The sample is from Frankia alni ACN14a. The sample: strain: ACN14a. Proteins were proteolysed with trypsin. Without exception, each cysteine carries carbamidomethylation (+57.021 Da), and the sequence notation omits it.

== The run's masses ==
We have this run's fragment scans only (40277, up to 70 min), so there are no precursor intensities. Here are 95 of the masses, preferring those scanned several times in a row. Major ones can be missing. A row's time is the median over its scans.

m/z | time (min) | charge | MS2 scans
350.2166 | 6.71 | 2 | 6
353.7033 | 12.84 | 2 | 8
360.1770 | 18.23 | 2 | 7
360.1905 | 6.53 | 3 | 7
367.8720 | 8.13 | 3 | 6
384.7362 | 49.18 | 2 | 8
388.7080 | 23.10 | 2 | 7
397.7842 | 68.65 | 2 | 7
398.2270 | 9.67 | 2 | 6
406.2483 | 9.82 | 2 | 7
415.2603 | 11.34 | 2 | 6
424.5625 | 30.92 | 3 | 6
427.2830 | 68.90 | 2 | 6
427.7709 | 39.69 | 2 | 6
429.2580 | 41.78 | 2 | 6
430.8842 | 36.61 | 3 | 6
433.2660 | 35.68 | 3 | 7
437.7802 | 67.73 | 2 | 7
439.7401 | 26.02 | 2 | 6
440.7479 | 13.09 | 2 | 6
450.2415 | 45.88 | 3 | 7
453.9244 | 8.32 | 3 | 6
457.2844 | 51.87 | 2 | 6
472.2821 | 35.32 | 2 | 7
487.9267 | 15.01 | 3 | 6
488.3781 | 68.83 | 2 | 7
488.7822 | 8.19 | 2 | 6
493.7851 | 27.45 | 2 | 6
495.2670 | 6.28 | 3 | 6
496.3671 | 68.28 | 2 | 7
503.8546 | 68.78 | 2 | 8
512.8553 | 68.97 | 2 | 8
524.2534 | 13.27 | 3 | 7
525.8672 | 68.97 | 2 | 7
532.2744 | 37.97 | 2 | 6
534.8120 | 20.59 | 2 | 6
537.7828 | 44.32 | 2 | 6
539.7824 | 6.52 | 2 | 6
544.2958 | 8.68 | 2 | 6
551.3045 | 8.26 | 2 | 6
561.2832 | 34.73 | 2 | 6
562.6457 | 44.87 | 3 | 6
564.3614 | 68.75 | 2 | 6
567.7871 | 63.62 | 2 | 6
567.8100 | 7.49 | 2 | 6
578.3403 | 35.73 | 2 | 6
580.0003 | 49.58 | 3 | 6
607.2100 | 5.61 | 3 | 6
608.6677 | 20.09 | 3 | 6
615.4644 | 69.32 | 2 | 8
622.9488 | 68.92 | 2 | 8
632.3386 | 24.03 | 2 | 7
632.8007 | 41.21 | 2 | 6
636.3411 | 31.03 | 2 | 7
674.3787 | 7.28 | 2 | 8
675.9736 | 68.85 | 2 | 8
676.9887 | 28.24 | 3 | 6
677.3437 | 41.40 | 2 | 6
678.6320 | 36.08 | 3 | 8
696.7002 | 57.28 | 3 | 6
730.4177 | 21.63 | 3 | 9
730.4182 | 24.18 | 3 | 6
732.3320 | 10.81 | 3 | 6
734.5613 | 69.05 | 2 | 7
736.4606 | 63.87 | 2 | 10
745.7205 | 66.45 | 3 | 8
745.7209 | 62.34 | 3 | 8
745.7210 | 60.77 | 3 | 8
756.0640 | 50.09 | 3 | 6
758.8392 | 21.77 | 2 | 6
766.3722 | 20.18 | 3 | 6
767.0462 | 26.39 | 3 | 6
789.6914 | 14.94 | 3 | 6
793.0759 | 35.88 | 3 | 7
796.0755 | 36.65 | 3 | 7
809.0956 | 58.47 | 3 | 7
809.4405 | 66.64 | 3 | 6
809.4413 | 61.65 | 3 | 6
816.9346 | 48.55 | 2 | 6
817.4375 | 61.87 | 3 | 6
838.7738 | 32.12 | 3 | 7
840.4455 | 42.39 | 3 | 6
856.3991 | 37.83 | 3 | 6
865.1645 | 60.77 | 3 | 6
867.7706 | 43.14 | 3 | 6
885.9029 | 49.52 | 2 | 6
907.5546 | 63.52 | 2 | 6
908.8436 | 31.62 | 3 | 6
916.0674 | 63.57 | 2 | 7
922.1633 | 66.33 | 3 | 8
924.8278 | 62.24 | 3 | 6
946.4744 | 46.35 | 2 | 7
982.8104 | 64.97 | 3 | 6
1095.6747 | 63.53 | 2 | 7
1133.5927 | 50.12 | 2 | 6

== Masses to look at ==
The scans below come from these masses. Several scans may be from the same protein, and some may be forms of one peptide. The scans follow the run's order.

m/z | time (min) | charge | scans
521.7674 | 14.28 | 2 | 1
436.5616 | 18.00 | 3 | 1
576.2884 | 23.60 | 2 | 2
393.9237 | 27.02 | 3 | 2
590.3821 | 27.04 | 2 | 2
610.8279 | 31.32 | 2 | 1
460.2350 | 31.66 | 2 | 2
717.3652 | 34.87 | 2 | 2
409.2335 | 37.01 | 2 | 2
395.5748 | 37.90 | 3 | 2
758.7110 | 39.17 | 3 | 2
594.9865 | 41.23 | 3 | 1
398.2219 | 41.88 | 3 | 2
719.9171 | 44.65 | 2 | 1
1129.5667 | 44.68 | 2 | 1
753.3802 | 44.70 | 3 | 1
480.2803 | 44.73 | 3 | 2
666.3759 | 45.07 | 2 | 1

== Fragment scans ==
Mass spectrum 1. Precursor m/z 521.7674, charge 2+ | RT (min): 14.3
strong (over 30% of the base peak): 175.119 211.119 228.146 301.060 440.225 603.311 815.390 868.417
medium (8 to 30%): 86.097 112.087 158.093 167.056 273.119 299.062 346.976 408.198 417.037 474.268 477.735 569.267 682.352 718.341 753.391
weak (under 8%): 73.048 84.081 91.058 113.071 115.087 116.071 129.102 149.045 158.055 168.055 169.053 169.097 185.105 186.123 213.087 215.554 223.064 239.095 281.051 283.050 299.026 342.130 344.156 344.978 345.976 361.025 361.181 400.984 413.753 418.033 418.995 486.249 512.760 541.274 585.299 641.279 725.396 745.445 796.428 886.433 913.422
Sequence: ARPDELADR
Posterior probability: 99%
Lower-ranked matches: none
Protein: Alanine--tRNA ligase (alaS, Q0RF65)
Identified fragments:
86.097,Imm-L/I
112.087,Imm-R-NH3
158.093,y1-NH3+
175.119,y1+
211.119,b2-NH3+
213.087,internal PD
228.146,b2+
273.119,y2-NH3+
342.130,internal PDE
344.156,y3-NH3+
361.181,y3+
408.198,y7++
440.225,b4+
474.268,y4+
477.735,y8-NH3++
486.249,y8++
512.760,precursor-H2O++
541.274,a5+
569.267,b5+
585.299,y5-H2O+
603.311,y5+
641.279,internal PDELAD
682.352,b6+
718.341,y6+
725.396,a7+
753.391,b7+
815.390,y7+
868.417,b8+

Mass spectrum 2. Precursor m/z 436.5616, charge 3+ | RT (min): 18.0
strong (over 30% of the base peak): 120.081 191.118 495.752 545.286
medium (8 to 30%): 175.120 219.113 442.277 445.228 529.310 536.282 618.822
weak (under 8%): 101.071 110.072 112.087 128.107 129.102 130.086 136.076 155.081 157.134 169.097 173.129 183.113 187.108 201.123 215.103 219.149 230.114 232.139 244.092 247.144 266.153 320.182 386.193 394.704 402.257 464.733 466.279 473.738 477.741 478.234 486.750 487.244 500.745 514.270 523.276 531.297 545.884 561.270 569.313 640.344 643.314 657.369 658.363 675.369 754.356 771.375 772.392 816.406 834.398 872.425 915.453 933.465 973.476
Sequence: AFVTTQEEARR
Posterior probability: 99%
Lower-ranked matches: none
Protein: Alanine--tRNA ligase (alaS, Q0RF65)
Identified fragments:
101.071,Imm-Q
112.087,Imm-R-NH3
120.081,Imm-F
173.129,internal VT-CO
175.120,y1+
183.113,internal VT-H2O
191.118,a2+
201.123,internal VT
219.113,b2+
219.149,internal FV-CO
230.114,internal TQ
247.144,internal FV
266.153,y4++
386.193,y6-NH3++
394.704,y6++
402.257,y3+
445.228,y7++
486.750,y8-H2O++
487.244,y8-NH3++
495.752,y8++
514.270,y4-NH3+
531.297,y4+
536.282,y9-H2O++
545.286,y9++
618.822,y10++
643.314,y5-NH3+
771.375,y6-NH3+
872.425,y7-NH3+
973.476,y8-NH3+

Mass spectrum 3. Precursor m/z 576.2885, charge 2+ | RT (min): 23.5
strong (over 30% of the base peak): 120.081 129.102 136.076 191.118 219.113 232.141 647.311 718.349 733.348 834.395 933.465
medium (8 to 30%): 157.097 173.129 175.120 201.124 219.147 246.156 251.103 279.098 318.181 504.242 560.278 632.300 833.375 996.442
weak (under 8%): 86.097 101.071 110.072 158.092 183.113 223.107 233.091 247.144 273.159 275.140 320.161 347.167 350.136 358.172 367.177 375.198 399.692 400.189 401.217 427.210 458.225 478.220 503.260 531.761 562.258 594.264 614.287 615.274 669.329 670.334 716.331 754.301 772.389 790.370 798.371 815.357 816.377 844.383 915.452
Relative to scan 2, the neutral mass is about 156.10 Da lighter. The peaks in common include that scan's b2+ and y1+. Moved by the same mass, divided by the ion's charge: scan 2's y3+ to 246.156 (y2+ here), y4+ to 375.198 (y3+ here), y7++ to 367.177 (y6++ here).
Sequence: AFVTTQEEAR
Posterior probability: 99%
Lower-ranked matches: none
Protein: Alanine--tRNA ligase (alaS, Q0RF65)
Identified fragments:
101.071,Imm-Q
120.081,Imm-F
158.092,y1-NH3+
173.129,internal VT-CO
175.120,y1+
183.113,internal VT-H2O
191.118,a2+
201.124,internal VT
219.113,b2+
219.147,internal FV-CO
246.156,y2+
247.144,internal FV
318.181,b3+
358.172,y3-NH3+
367.177,y6++
375.198,y3+
401.217,b4-H2O+
504.242,y4+
531.761,y9-H2O++
614.287,y5-H2O+
615.274,y5-NH3+
632.300,y5+
733.348,y6+
834.395,y7+
915.452,y8-H2O+
933.465,y8+
Likely co-fragmented peptide: GVYDASGGVDGR, charge 2, m/z 576.77; its peaks: b2+ 157.097, y2+ 232.141, b3+ 320.161, y3+ 347.167, y5+ 503.260, y6+ 560.278, y7+ 647.311, y8+ 718.349, y9+ 833.375, y10+ 996.442

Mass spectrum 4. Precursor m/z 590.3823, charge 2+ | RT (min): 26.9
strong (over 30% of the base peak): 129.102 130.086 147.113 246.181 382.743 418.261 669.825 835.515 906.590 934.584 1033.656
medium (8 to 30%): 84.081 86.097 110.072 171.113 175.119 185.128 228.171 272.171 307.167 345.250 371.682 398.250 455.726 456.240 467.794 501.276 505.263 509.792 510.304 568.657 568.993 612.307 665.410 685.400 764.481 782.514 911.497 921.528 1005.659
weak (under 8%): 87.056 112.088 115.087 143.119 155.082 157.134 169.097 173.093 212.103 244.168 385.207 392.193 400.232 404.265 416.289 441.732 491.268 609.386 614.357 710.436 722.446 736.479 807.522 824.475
Sequence: LAGRPAVVAVVK
Posterior probability: 99%
Lower-ranked matches: none
Protein: Alanine--tRNA ligase (alaS, Q0RF65)
Identified fragments:
84.081,Imm-K-NH3
86.097,Imm-L/I
112.088,Imm-R-NH3
129.102,y1-H2O+
130.086,y1-NH3+
143.119,internal AV-CO
147.113,y1+
157.134,a2+
169.097,internal PA
171.113,internal AV
185.128,b2+
228.171,y2-H2O+
246.181,y2+
345.250,y3+
382.743,b8++
398.250,b4+
416.289,y4+
418.261,b9++
467.794,b10++
665.410,b7+
736.479,a8+
764.481,b8+
782.514,y8+
807.522,a9+
835.515,b9+
906.590,a10+
934.584,b10+
1005.659,a11+
1033.656,b11+
Likely co-fragmented peptide: VGNPEALTGPAR, charge 2, m/z 591.32; its peaks: y1+ 175.119, y4+ 400.232, y5+ 501.276, y7+ 685.400, y9+ 911.497

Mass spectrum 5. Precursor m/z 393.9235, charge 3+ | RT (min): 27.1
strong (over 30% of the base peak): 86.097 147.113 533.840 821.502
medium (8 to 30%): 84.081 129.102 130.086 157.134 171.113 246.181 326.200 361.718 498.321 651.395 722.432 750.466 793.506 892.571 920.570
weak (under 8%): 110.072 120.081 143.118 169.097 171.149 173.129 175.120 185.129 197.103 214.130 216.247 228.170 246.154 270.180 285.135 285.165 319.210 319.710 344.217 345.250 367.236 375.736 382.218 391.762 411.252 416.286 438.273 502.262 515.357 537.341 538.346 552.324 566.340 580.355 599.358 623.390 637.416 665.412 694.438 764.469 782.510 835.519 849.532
Same neutral mass as scan 4, in a different charge state and at about the same time. The peaks in common include that scan's b7+, b8+, b9+, y1+, y2+, y3+, y4+ and y8+.
Sequence: LAGRPAVVAVVK
Posterior probability: 99%
Lower-ranked matches: none
Protein: Alanine--tRNA ligase (alaS, Q0RF65)
Identified fragments:
84.081,Imm-K-NH3
86.097,Imm-L/I
129.102,y1-H2O+
130.086,y1-NH3+
143.118,internal AV-CO
147.113,y1+
157.134,a2+
169.097,internal PA
171.113,internal AV
173.129,y3++
185.129,b2+
214.130,internal GR
228.170,y2-H2O+
246.181,y2+
270.180,internal AVV
285.165,internal AGR
345.250,y3+
367.236,internal PAVV
382.218,internal AGRP
391.762,y8++
416.286,y4+
438.273,internal PAVVA
498.321,y10++
515.357,y5+
533.840,y11++
537.341,internal PAVVAV
538.346,a6+
566.340,b6+
637.416,a7+
665.412,b7+
764.469,b8+
782.510,y8+
835.519,b9+

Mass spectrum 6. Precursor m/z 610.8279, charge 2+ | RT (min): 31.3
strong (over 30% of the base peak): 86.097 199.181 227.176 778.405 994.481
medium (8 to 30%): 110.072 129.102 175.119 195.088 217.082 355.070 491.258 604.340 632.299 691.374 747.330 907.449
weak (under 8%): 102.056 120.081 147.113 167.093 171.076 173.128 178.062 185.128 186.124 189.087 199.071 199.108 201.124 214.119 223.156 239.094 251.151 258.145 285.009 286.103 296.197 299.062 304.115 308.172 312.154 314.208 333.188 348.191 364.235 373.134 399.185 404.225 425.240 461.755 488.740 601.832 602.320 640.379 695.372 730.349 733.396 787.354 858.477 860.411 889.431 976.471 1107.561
Sequence: LLSESSISAGTR
Posterior probability: 99%
Lower-ranked matches: none
Protein: Alanine--tRNA ligase (alaS, Q0RF65)
Identified fragments:
86.097,Imm-L/I
102.056,Imm-E
173.128,internal LS-CO
175.119,y1+
189.087,internal SE-CO
199.071,internal SE-H2O
199.181,a2+
201.124,internal LS
217.082,internal SE
227.176,b2+
286.103,internal SES-H2O
296.197,b3-H2O+
304.115,internal SES
314.208,b3+
333.188,y3+
404.225,y4+
425.240,b4-H2O+
488.740,y10-H2O++
491.258,y5+
602.320,precursor-NH3++
604.340,y6+
691.374,y7+
778.405,y8+
889.431,y9-H2O+
907.449,y9+
976.471,y10-H2O+
994.481,y10+
1107.561,y11+

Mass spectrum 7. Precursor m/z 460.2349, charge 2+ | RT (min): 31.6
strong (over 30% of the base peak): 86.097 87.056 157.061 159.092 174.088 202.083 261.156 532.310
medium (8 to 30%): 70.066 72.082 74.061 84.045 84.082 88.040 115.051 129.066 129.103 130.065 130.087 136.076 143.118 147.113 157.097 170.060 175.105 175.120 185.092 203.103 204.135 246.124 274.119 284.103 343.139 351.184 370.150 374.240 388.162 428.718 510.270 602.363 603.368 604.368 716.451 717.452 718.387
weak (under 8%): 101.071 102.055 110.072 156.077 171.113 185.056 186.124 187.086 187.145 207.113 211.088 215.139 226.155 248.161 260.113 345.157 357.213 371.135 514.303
Sequence: NSWASLGGK
Posterior probability: 99%
Lower-ranked matches: none
Protein: Alanine--tRNA ligase (alaS, Q0RF65)
Identified fragments:
84.082,Imm-K-NH3
86.097,Imm-L/I
87.056,a1+
115.051,internal GG
129.103,y1-H2O+
130.087,y1-NH3+
143.118,internal LG-CO
147.113,y1+
159.092,Imm-W
171.113,internal LG
174.088,a2+
185.056,b2-NH3+
186.124,y2-H2O+
202.083,b2+
204.135,y2+
246.124,internal SW-CO
261.156,y3+
274.119,internal SW
345.157,internal SWA
351.184,y7-NH3++
357.213,y4-NH3+
370.150,b3-H2O+
371.135,b3-NH3+
374.240,y4+
388.162,b3+
514.303,y6-H2O+
532.310,y6+
718.387,y7+

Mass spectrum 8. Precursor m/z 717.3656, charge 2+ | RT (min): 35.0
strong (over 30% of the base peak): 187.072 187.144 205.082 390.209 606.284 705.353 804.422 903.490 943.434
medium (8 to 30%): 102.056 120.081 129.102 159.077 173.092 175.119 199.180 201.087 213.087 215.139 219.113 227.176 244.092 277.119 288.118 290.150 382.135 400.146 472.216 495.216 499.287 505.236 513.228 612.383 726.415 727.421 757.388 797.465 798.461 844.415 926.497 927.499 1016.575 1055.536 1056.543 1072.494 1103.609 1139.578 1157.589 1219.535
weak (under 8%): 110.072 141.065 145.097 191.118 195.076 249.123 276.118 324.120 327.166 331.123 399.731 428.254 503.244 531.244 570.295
Sequence: ADGSSIVVVTDSGAR
Posterior probability: 99%
Lower-ranked matches: none
Protein: Alanine--tRNA ligase (alaS, Q0RF65)
Identified fragments:
159.077,a2+
175.119,y1+
187.072,b2+
244.092,b3+
331.123,b4+
390.209,y4+
400.146,b5-H2O+
503.244,a6+
505.236,y5+
513.228,b6-H2O+
531.244,b6+
606.284,y6+
705.353,y7+
804.422,y8+
903.490,y9+
1016.575,y10+
1103.609,y11+

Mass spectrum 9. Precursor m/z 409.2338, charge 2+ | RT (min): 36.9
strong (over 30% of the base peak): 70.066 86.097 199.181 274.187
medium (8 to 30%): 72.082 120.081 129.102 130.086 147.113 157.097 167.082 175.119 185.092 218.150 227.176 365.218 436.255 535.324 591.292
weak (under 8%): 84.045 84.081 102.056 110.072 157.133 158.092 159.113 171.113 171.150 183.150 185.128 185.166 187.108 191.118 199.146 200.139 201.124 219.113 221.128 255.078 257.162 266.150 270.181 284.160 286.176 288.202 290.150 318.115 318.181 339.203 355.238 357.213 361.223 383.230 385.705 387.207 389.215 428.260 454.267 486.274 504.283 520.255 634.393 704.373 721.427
Sequence: LLAMDVR
Posterior probability: 99%
Lower-ranked matches: none
Protein: Alanine--tRNA ligase (alaS, Q0RF65)
Identified fragments:
72.082,Imm-V
86.097,Imm-L/I
158.092,y1-NH3+
175.119,y1+
199.181,a2+
227.176,b2+
257.162,y2-NH3+
274.187,y2+
389.215,y3+
520.255,y4+
591.292,y5+
704.373,y6+

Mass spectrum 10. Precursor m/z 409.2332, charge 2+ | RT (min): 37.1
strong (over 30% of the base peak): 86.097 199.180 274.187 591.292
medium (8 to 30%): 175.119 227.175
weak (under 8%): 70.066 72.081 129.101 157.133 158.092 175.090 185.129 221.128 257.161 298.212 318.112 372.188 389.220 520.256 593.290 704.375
Same precursor as scan 9 and at about the same time. Recurring here: scan 9's b2+, y1+, y2+, y4+, y5+ and y6+.
Sequence: LLAMDVR
Posterior probability: 99%
Lower-ranked matches: none
Protein: Alanine--tRNA ligase (alaS, Q0RF65)
Identified fragments:
72.081,Imm-V
86.097,Imm-L/I
157.133,internal LA-CO
158.092,y1-NH3+
175.119,y1+
185.129,internal LA
199.180,a2+
227.175,b2+
257.161,y2-NH3+
274.187,y2+
298.212,b3+
318.112,internal AMD
372.188,y3-NH3+
520.256,y4+
591.292,y5+
704.375,y6+

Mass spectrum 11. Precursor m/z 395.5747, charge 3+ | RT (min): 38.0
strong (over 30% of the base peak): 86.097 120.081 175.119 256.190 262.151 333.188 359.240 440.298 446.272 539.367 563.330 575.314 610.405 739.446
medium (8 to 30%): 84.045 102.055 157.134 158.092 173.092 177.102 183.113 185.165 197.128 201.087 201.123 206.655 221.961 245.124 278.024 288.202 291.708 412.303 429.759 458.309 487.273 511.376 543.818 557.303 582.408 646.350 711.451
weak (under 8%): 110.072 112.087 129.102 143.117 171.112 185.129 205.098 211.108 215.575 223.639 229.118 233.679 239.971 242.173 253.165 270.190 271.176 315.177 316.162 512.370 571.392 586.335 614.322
Sequence: LRGLVAELASR
Posterior probability: 99%
Lower-ranked matches: none
Protein: Alanine--tRNA ligase (alaS, Q0RF65)
Identified fragments:
84.045,Imm-E-H2O
86.097,Imm-L/I
102.055,Imm-E
112.087,Imm-R-NH3
143.117,internal GL-CO
157.134,internal LA-CO
158.092,y1-NH3+
171.112,internal GL
173.092,internal AE-CO
175.119,y1+
185.129,internal LA
201.087,internal AE
223.639,y4++
245.124,y2-NH3+
253.165,b2-NH3+
262.151,y2+
270.190,b2+
315.177,y3-H2O+
316.162,y3-NH3+
333.188,y3+
412.303,a4+
429.759,y8++
440.298,b4+
446.272,y4+
539.367,b5+
557.303,y5-H2O+
575.314,y5+
582.408,a6+
610.405,b6+
646.350,y6+
711.451,a7+
739.446,b7+

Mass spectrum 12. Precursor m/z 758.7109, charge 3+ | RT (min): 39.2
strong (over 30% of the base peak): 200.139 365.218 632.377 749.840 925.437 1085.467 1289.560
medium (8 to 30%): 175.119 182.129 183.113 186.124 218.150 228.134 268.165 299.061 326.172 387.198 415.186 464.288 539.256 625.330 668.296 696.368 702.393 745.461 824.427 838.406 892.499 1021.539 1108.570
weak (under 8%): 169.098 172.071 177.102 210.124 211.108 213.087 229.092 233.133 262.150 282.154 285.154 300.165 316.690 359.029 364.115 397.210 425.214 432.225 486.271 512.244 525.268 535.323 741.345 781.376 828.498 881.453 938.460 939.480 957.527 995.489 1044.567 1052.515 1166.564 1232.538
Sequence: GGGKPDIAQGGGGNSEM(ox)IPAVFAK
Posterior probability: 99%
Lower-ranked matches: none
Protein: Alanine--tRNA ligase (alaS, Q0RF65)
Identified fragments:
169.098,internal PA
172.071,b3+
183.113,y3++
186.124,internal GK
200.139,y2-H2O+
213.087,internal PD
218.150,y2+
229.092,internal GGN
268.165,y5++
282.154,b4-H2O+
300.165,b4+
316.690,y6++
326.172,internal PDI
364.115,internal SEM(ox)
365.218,y3+
397.210,internal PDIA
432.225,b10-H2O++
464.288,y4+
486.271,internal PAVFA
512.244,b6+
525.268,internal PDIAQ
535.323,y5+
625.330,b7+
632.377,y6+
696.368,b8+
745.461,y7+
781.376,y16-NH3++
824.427,b9+
828.498,y8-CH4SO+
881.453,b10+
892.499,y8+
938.460,b11+
995.489,b12+
1021.539,y9+
1044.567,y10-CH4SO+
1052.515,b13+
1108.570,y10+
1166.564,b14+

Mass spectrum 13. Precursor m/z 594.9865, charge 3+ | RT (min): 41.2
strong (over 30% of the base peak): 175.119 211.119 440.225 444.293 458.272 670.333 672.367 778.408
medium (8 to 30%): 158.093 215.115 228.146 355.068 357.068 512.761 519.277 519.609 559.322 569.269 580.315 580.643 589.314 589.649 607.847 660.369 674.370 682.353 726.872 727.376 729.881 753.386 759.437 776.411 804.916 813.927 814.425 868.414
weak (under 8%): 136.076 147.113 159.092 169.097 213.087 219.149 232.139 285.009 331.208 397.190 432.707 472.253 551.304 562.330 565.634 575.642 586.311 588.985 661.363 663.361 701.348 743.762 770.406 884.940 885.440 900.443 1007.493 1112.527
Relative to scan 1, the neutral mass is about 740.42 Da heavier. Recurring here: scan 1's b2+, b4+, b5+, b6+, b7+, b8+ and y1+. Shifted by that mass, divided by the ion's charge: that scan's y7++ to 778.408 (y14++ here).
Sequence: ARPDELADRVTDIVGR
Posterior probability: 99%
Lower-ranked matches: none
Protein: Alanine--tRNA ligase (alaS, Q0RF65)
Identified fragments:
158.093,y1-NH3+
175.119,y1+
211.119,b2-NH3+
213.087,internal PD
215.115,y2-NH3+
228.146,b2+
232.139,y2+
331.208,y3+
440.225,b4+
444.293,y4+
458.272,y8++
472.253,internal DRVT
512.761,b9++
519.277,y14+++
519.609,y14+++ 13C
551.304,y10++
559.322,y5+
569.269,b5+
588.985,precursor-H2O+++
589.314,precursor-NH3+++
589.649,precursor-NH3+++ 13C
607.847,y11++
660.369,y6+
663.361,y12-H2O++
670.333,b12++
672.367,y12++
682.353,b6+
726.872,b13++
727.376,b13++ 13C
729.881,y13++
753.386,b7+
759.437,y7+
776.411,b14++
778.408,y14++
804.916,b15++
868.414,b8+
1007.493,b9-NH3+

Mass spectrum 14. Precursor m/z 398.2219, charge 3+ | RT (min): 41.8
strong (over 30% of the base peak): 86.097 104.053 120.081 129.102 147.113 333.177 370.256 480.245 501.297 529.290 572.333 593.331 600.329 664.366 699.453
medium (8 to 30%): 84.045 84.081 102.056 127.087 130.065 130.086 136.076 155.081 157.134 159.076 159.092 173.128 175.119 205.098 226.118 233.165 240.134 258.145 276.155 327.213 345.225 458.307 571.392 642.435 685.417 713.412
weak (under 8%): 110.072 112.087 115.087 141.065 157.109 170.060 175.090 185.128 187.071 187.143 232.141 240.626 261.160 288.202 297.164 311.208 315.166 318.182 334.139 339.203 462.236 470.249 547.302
Sequence: RLGAMALFGEK
Posterior probability: 99%
Lower-ranked matches: none
Protein: Alanine--tRNA ligase (alaS, Q0RF65)
Identified fragments:
84.045,Imm-E-H2O
84.081,Imm-K-NH3
86.097,Imm-L/I
102.056,Imm-E
104.053,Imm-M
112.087,Imm-R-NH3
120.081,Imm-F
127.087,b2-NH3++
129.102,y1-H2O+
130.086,y1-NH3+
147.113,y1+
157.134,internal AL-CO
159.076,internal GE-CO
185.128,internal AL
187.071,internal GE
205.098,internal FG
233.165,internal LF-CO
240.626,y4++
258.145,y2-H2O+
261.160,internal LF
276.155,y2+
297.164,y5++
315.166,y3-H2O+
318.182,internal LFG
327.213,b3+
333.177,y3+
334.139,internal FGE
462.236,y9++
480.245,y4+
501.297,a5+
529.290,b5+
572.333,a6+
593.331,y5+
600.329,b6+
664.366,y6+
685.417,a7+
713.412,b7+

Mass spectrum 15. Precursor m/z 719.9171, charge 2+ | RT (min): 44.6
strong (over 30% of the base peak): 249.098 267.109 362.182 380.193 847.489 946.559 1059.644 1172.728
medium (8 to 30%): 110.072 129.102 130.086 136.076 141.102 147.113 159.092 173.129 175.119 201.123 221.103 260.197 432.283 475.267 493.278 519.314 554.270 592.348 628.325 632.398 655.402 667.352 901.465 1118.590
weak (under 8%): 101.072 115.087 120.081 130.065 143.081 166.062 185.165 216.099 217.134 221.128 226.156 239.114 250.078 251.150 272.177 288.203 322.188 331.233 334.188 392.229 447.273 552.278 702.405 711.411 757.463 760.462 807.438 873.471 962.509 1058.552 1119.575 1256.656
Sequence: EHLLVSQLSTALK
Posterior probability: 99%
Lower-ranked matches: none
Protein: Alanine--tRNA ligase (alaS, Q0RF65)
Identified fragments:
101.072,Imm-Q
110.072,Imm-H
129.102,y1-H2O+
130.086,y1-NH3+
147.113,y1+
173.129,internal LS-CO
201.123,internal LS
216.099,internal SQ
239.114,a2+
249.098,b2-H2O+
251.150,internal HL
260.197,y2+
267.109,b2+
331.233,y3+
362.182,b3-H2O+
380.193,b3+
432.283,y4+
475.267,b4-H2O+
493.278,b4+
519.314,y5+
592.348,b5+
632.398,y6+
655.402,y12++
711.411,precursor-NH3++
760.462,y7+
807.438,b7+
847.489,y8+
946.559,y9+
1059.644,y10+
1172.728,y11+

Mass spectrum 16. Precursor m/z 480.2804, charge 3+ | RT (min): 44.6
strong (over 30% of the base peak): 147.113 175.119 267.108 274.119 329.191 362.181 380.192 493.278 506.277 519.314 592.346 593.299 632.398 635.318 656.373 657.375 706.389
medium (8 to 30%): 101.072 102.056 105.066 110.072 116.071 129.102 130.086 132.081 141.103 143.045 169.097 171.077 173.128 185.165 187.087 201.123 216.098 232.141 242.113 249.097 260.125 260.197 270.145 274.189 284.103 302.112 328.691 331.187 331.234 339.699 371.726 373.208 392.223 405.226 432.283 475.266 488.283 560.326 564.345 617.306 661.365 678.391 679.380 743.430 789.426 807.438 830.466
Same neutral mass as scan 15, in a different charge state and at about the same time. Shared peaks include that scan's b5+, b7+, y1+, y2+, y3+, y4+, y5+ and y6+.
Sequence: EHLLVSQLSTALK
Posterior probability: 99%
Lower-ranked matches: none
Protein: Alanine--tRNA ligase (alaS, Q0RF65)
Identified fragments:
101.072,Imm-Q
102.056,a1+
110.072,Imm-H
129.102,y1-H2O+
130.086,y1-NH3+
147.113,y1+
173.128,internal LS-CO
201.123,internal LS
216.098,internal SQ
242.113,internal STA-H2O
249.097,b2-H2O+
260.125,internal STA
260.197,y2+
267.108,b2+
331.187,b6-H2O++
331.234,y3+
362.181,b3-H2O+
371.726,y7-H2O++
373.208,internal LSTA
380.192,b3+
432.283,y4+
475.266,b4-H2O+
493.278,b4+
519.314,y5+
592.346,b5+
632.398,y6+
661.365,b6-H2O+
679.380,b6+
743.430,y7-NH3+
789.426,b7-H2O+
807.438,b7+
830.466,y8-NH3+
Likely co-fragmented peptide: LAHGVDLVETMVR, charge 3, m/z 480.59; its peaks: y1+ 175.119, y2+ 274.189, y3+ 405.226, y4+ 506.277, y5+ 635.318, b7+ 706.389

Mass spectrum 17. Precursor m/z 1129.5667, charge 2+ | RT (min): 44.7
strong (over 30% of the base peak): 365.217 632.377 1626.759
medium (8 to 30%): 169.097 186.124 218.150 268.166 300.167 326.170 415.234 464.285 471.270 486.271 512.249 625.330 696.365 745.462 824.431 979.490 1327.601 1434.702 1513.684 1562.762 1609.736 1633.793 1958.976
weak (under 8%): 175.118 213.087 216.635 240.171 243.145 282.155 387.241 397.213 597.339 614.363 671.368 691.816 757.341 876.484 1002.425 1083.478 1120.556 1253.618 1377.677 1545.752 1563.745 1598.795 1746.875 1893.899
Against scan 12, the neutral mass is about 15.99 Da lighter. Recurring here: that scan's b7+, b8+, b9+, y2+, y3+, y4+, y6+ and y7+.
Sequence: GGGKPDIAQGGGGNSEMIPAVFAK
Posterior probability: 99%
Lower-ranked matches: none
Protein: Alanine--tRNA ligase (alaS, Q0RF65)
Identified fragments:
169.097,internal PA
186.124,internal GK
213.087,internal PD
218.150,y2+
243.145,internal GGK
268.166,internal PAV
282.155,b4-H2O+
300.167,b4+
326.170,internal PDI
365.217,y3+
397.213,b5+
415.234,internal PAVF
464.285,y4+
486.271,internal PAVFA
512.249,b6+
597.339,a7+
625.330,b7+
632.377,y6+
691.816,b16++
696.365,b8+
745.462,y7+
757.341,b17++
824.431,b9+
876.484,y8+
1120.556,precursor-H2O++
1377.677,y14+
1434.702,y15+
1513.684,b17+
1545.752,y16-NH3+
1562.762,y16+
1609.736,b18-NH3+
1626.759,b18+
1633.793,y17+
1746.875,y18+
1893.899,b21+
1958.976,y20+

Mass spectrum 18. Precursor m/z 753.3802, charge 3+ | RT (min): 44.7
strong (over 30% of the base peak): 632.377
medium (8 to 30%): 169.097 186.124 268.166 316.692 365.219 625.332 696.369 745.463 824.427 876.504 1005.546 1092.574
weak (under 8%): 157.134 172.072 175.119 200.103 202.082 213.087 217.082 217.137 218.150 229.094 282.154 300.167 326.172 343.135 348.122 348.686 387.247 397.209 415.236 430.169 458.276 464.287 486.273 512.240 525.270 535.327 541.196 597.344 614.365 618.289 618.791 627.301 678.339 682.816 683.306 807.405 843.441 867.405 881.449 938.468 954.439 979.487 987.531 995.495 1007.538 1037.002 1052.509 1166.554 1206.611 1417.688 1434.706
Same neutral mass as scan 17, in a different charge state and at about the same time. Shared peaks include scan 17's b9+, y2+, y3+, y4+, y6+, y7+, y8+ and y15+.
Sequence: GGGKPDIAQGGGGNSEMIPAVFAK
Posterior probability: 99%
Lower-ranked matches: none
Protein: Alanine--tRNA ligase (alaS, Q0RF65)
Identified fragments:
169.097,internal PA
172.072,b3+
186.124,internal GK
200.103,internal AQ
202.082,internal NS
213.087,internal PD
217.082,internal SE
218.150,y2+
229.094,internal GGN
268.166,y5++
282.154,b4-H2O+
300.167,b4+
316.692,y6++
326.172,internal PDI
348.122,internal SEM
348.686,b8++
365.219,y3+
397.209,internal PDIA
415.236,internal PAVF
464.287,y4+
486.273,internal PAVFA
512.240,b6+
525.270,internal PDIAQ
535.327,y5+
618.289,b15-H2O++
618.791,b15-NH3++
625.332,b7+
627.301,b15++
632.377,y6+
682.816,b16-H2O++
683.306,b16-NH3++
696.369,b8+
745.463,y7+
807.405,b9-NH3+
824.427,b9+
876.504,y8+
881.449,b10+
938.468,b11+
987.531,y9-H2O+
995.495,b12+
1005.546,y9+
1052.509,b13+
1092.574,y10+
1166.554,b14+
1206.611,y11+
1417.688,y15-NH3+
1434.706,y15+

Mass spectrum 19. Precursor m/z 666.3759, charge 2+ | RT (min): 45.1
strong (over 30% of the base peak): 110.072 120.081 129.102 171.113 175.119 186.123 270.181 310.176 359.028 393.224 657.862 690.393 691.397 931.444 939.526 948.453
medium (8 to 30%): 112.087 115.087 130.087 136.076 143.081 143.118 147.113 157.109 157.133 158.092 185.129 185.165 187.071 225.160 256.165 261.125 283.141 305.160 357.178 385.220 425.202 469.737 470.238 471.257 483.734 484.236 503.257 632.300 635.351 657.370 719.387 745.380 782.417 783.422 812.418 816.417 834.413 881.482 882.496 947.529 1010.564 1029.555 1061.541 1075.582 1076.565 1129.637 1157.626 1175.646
Sequence: RVEGLVGIDAFR
Posterior probability: 99%
Lower-ranked matches: none
Protein: Alanine--tRNA ligase (alaS, Q0RF65)
Identified fragments:
112.087,Imm-R-NH3
120.081,Imm-F
157.109,y1-H2O+
158.092,y1-NH3+
175.119,y1+
270.181,internal GLV
305.160,y2-NH3+
357.178,internal GIDA
385.220,b3+
393.224,y3+
657.370,precursor-H2O++
657.862,precursor-NH3++
939.526,b9+
947.529,y9+
1010.564,b10+
1076.565,y10+
1129.637,a11+
1157.626,b11+
1175.646,y11+
Likely co-fragmented peptide: AALM(ox)DALEAAADR, charge 2, m/z 667.32; its peaks: b2+ 143.081, b3+ 256.165, y5+ 503.257, y6+ 632.300, y7+ 745.380, y8+ 816.417, y9+ 931.444

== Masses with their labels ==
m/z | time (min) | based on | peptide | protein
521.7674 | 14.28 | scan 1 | ARPDELADR | alaS
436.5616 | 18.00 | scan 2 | AFVTTQEEARR | alaS
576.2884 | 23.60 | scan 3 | AFVTTQEEAR | alaS
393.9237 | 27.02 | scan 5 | LAGRPAVVAVVK | alaS
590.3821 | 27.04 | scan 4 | LAGRPAVVAVVK | alaS
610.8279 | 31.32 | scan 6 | LLSESSISAGTR | alaS
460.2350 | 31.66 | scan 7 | NSWASLGGK | alaS
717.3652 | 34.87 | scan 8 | ADGSSIVVVTDSGAR | alaS
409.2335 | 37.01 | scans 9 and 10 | LLAMDVR | alaS
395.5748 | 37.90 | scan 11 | LRGLVAELASR | alaS
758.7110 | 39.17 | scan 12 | GGGKPDIAQGGGGNSEM(ox)IPAVFAK | alaS
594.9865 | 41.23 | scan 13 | ARPDELADRVTDIVGR | alaS
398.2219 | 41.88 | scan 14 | RLGAMALFGEK | alaS
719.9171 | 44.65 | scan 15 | EHLLVSQLSTALK | alaS
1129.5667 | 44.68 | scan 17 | GGGKPDIAQGGGGNSEMIPAVFAK | alaS
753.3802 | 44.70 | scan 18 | GGGKPDIAQGGGGNSEMIPAVFAK | alaS
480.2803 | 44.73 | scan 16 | EHLLVSQLSTALK | alaS
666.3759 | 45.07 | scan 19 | RVEGLVGIDAFR | alaS

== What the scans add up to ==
- Scans 1, 2, 3, 4, 5, 6, 7, 8, 9, 10, 11, 12, 13, 14, 15, 16, 17, 18 and 19: 14 peptides of Alanine--tRNA ligase (alaS, Q0RF65). These scans cover residues 630-650, 684-707, 712-740, 791-797, 800-826 and 838-881 of its 881 residues.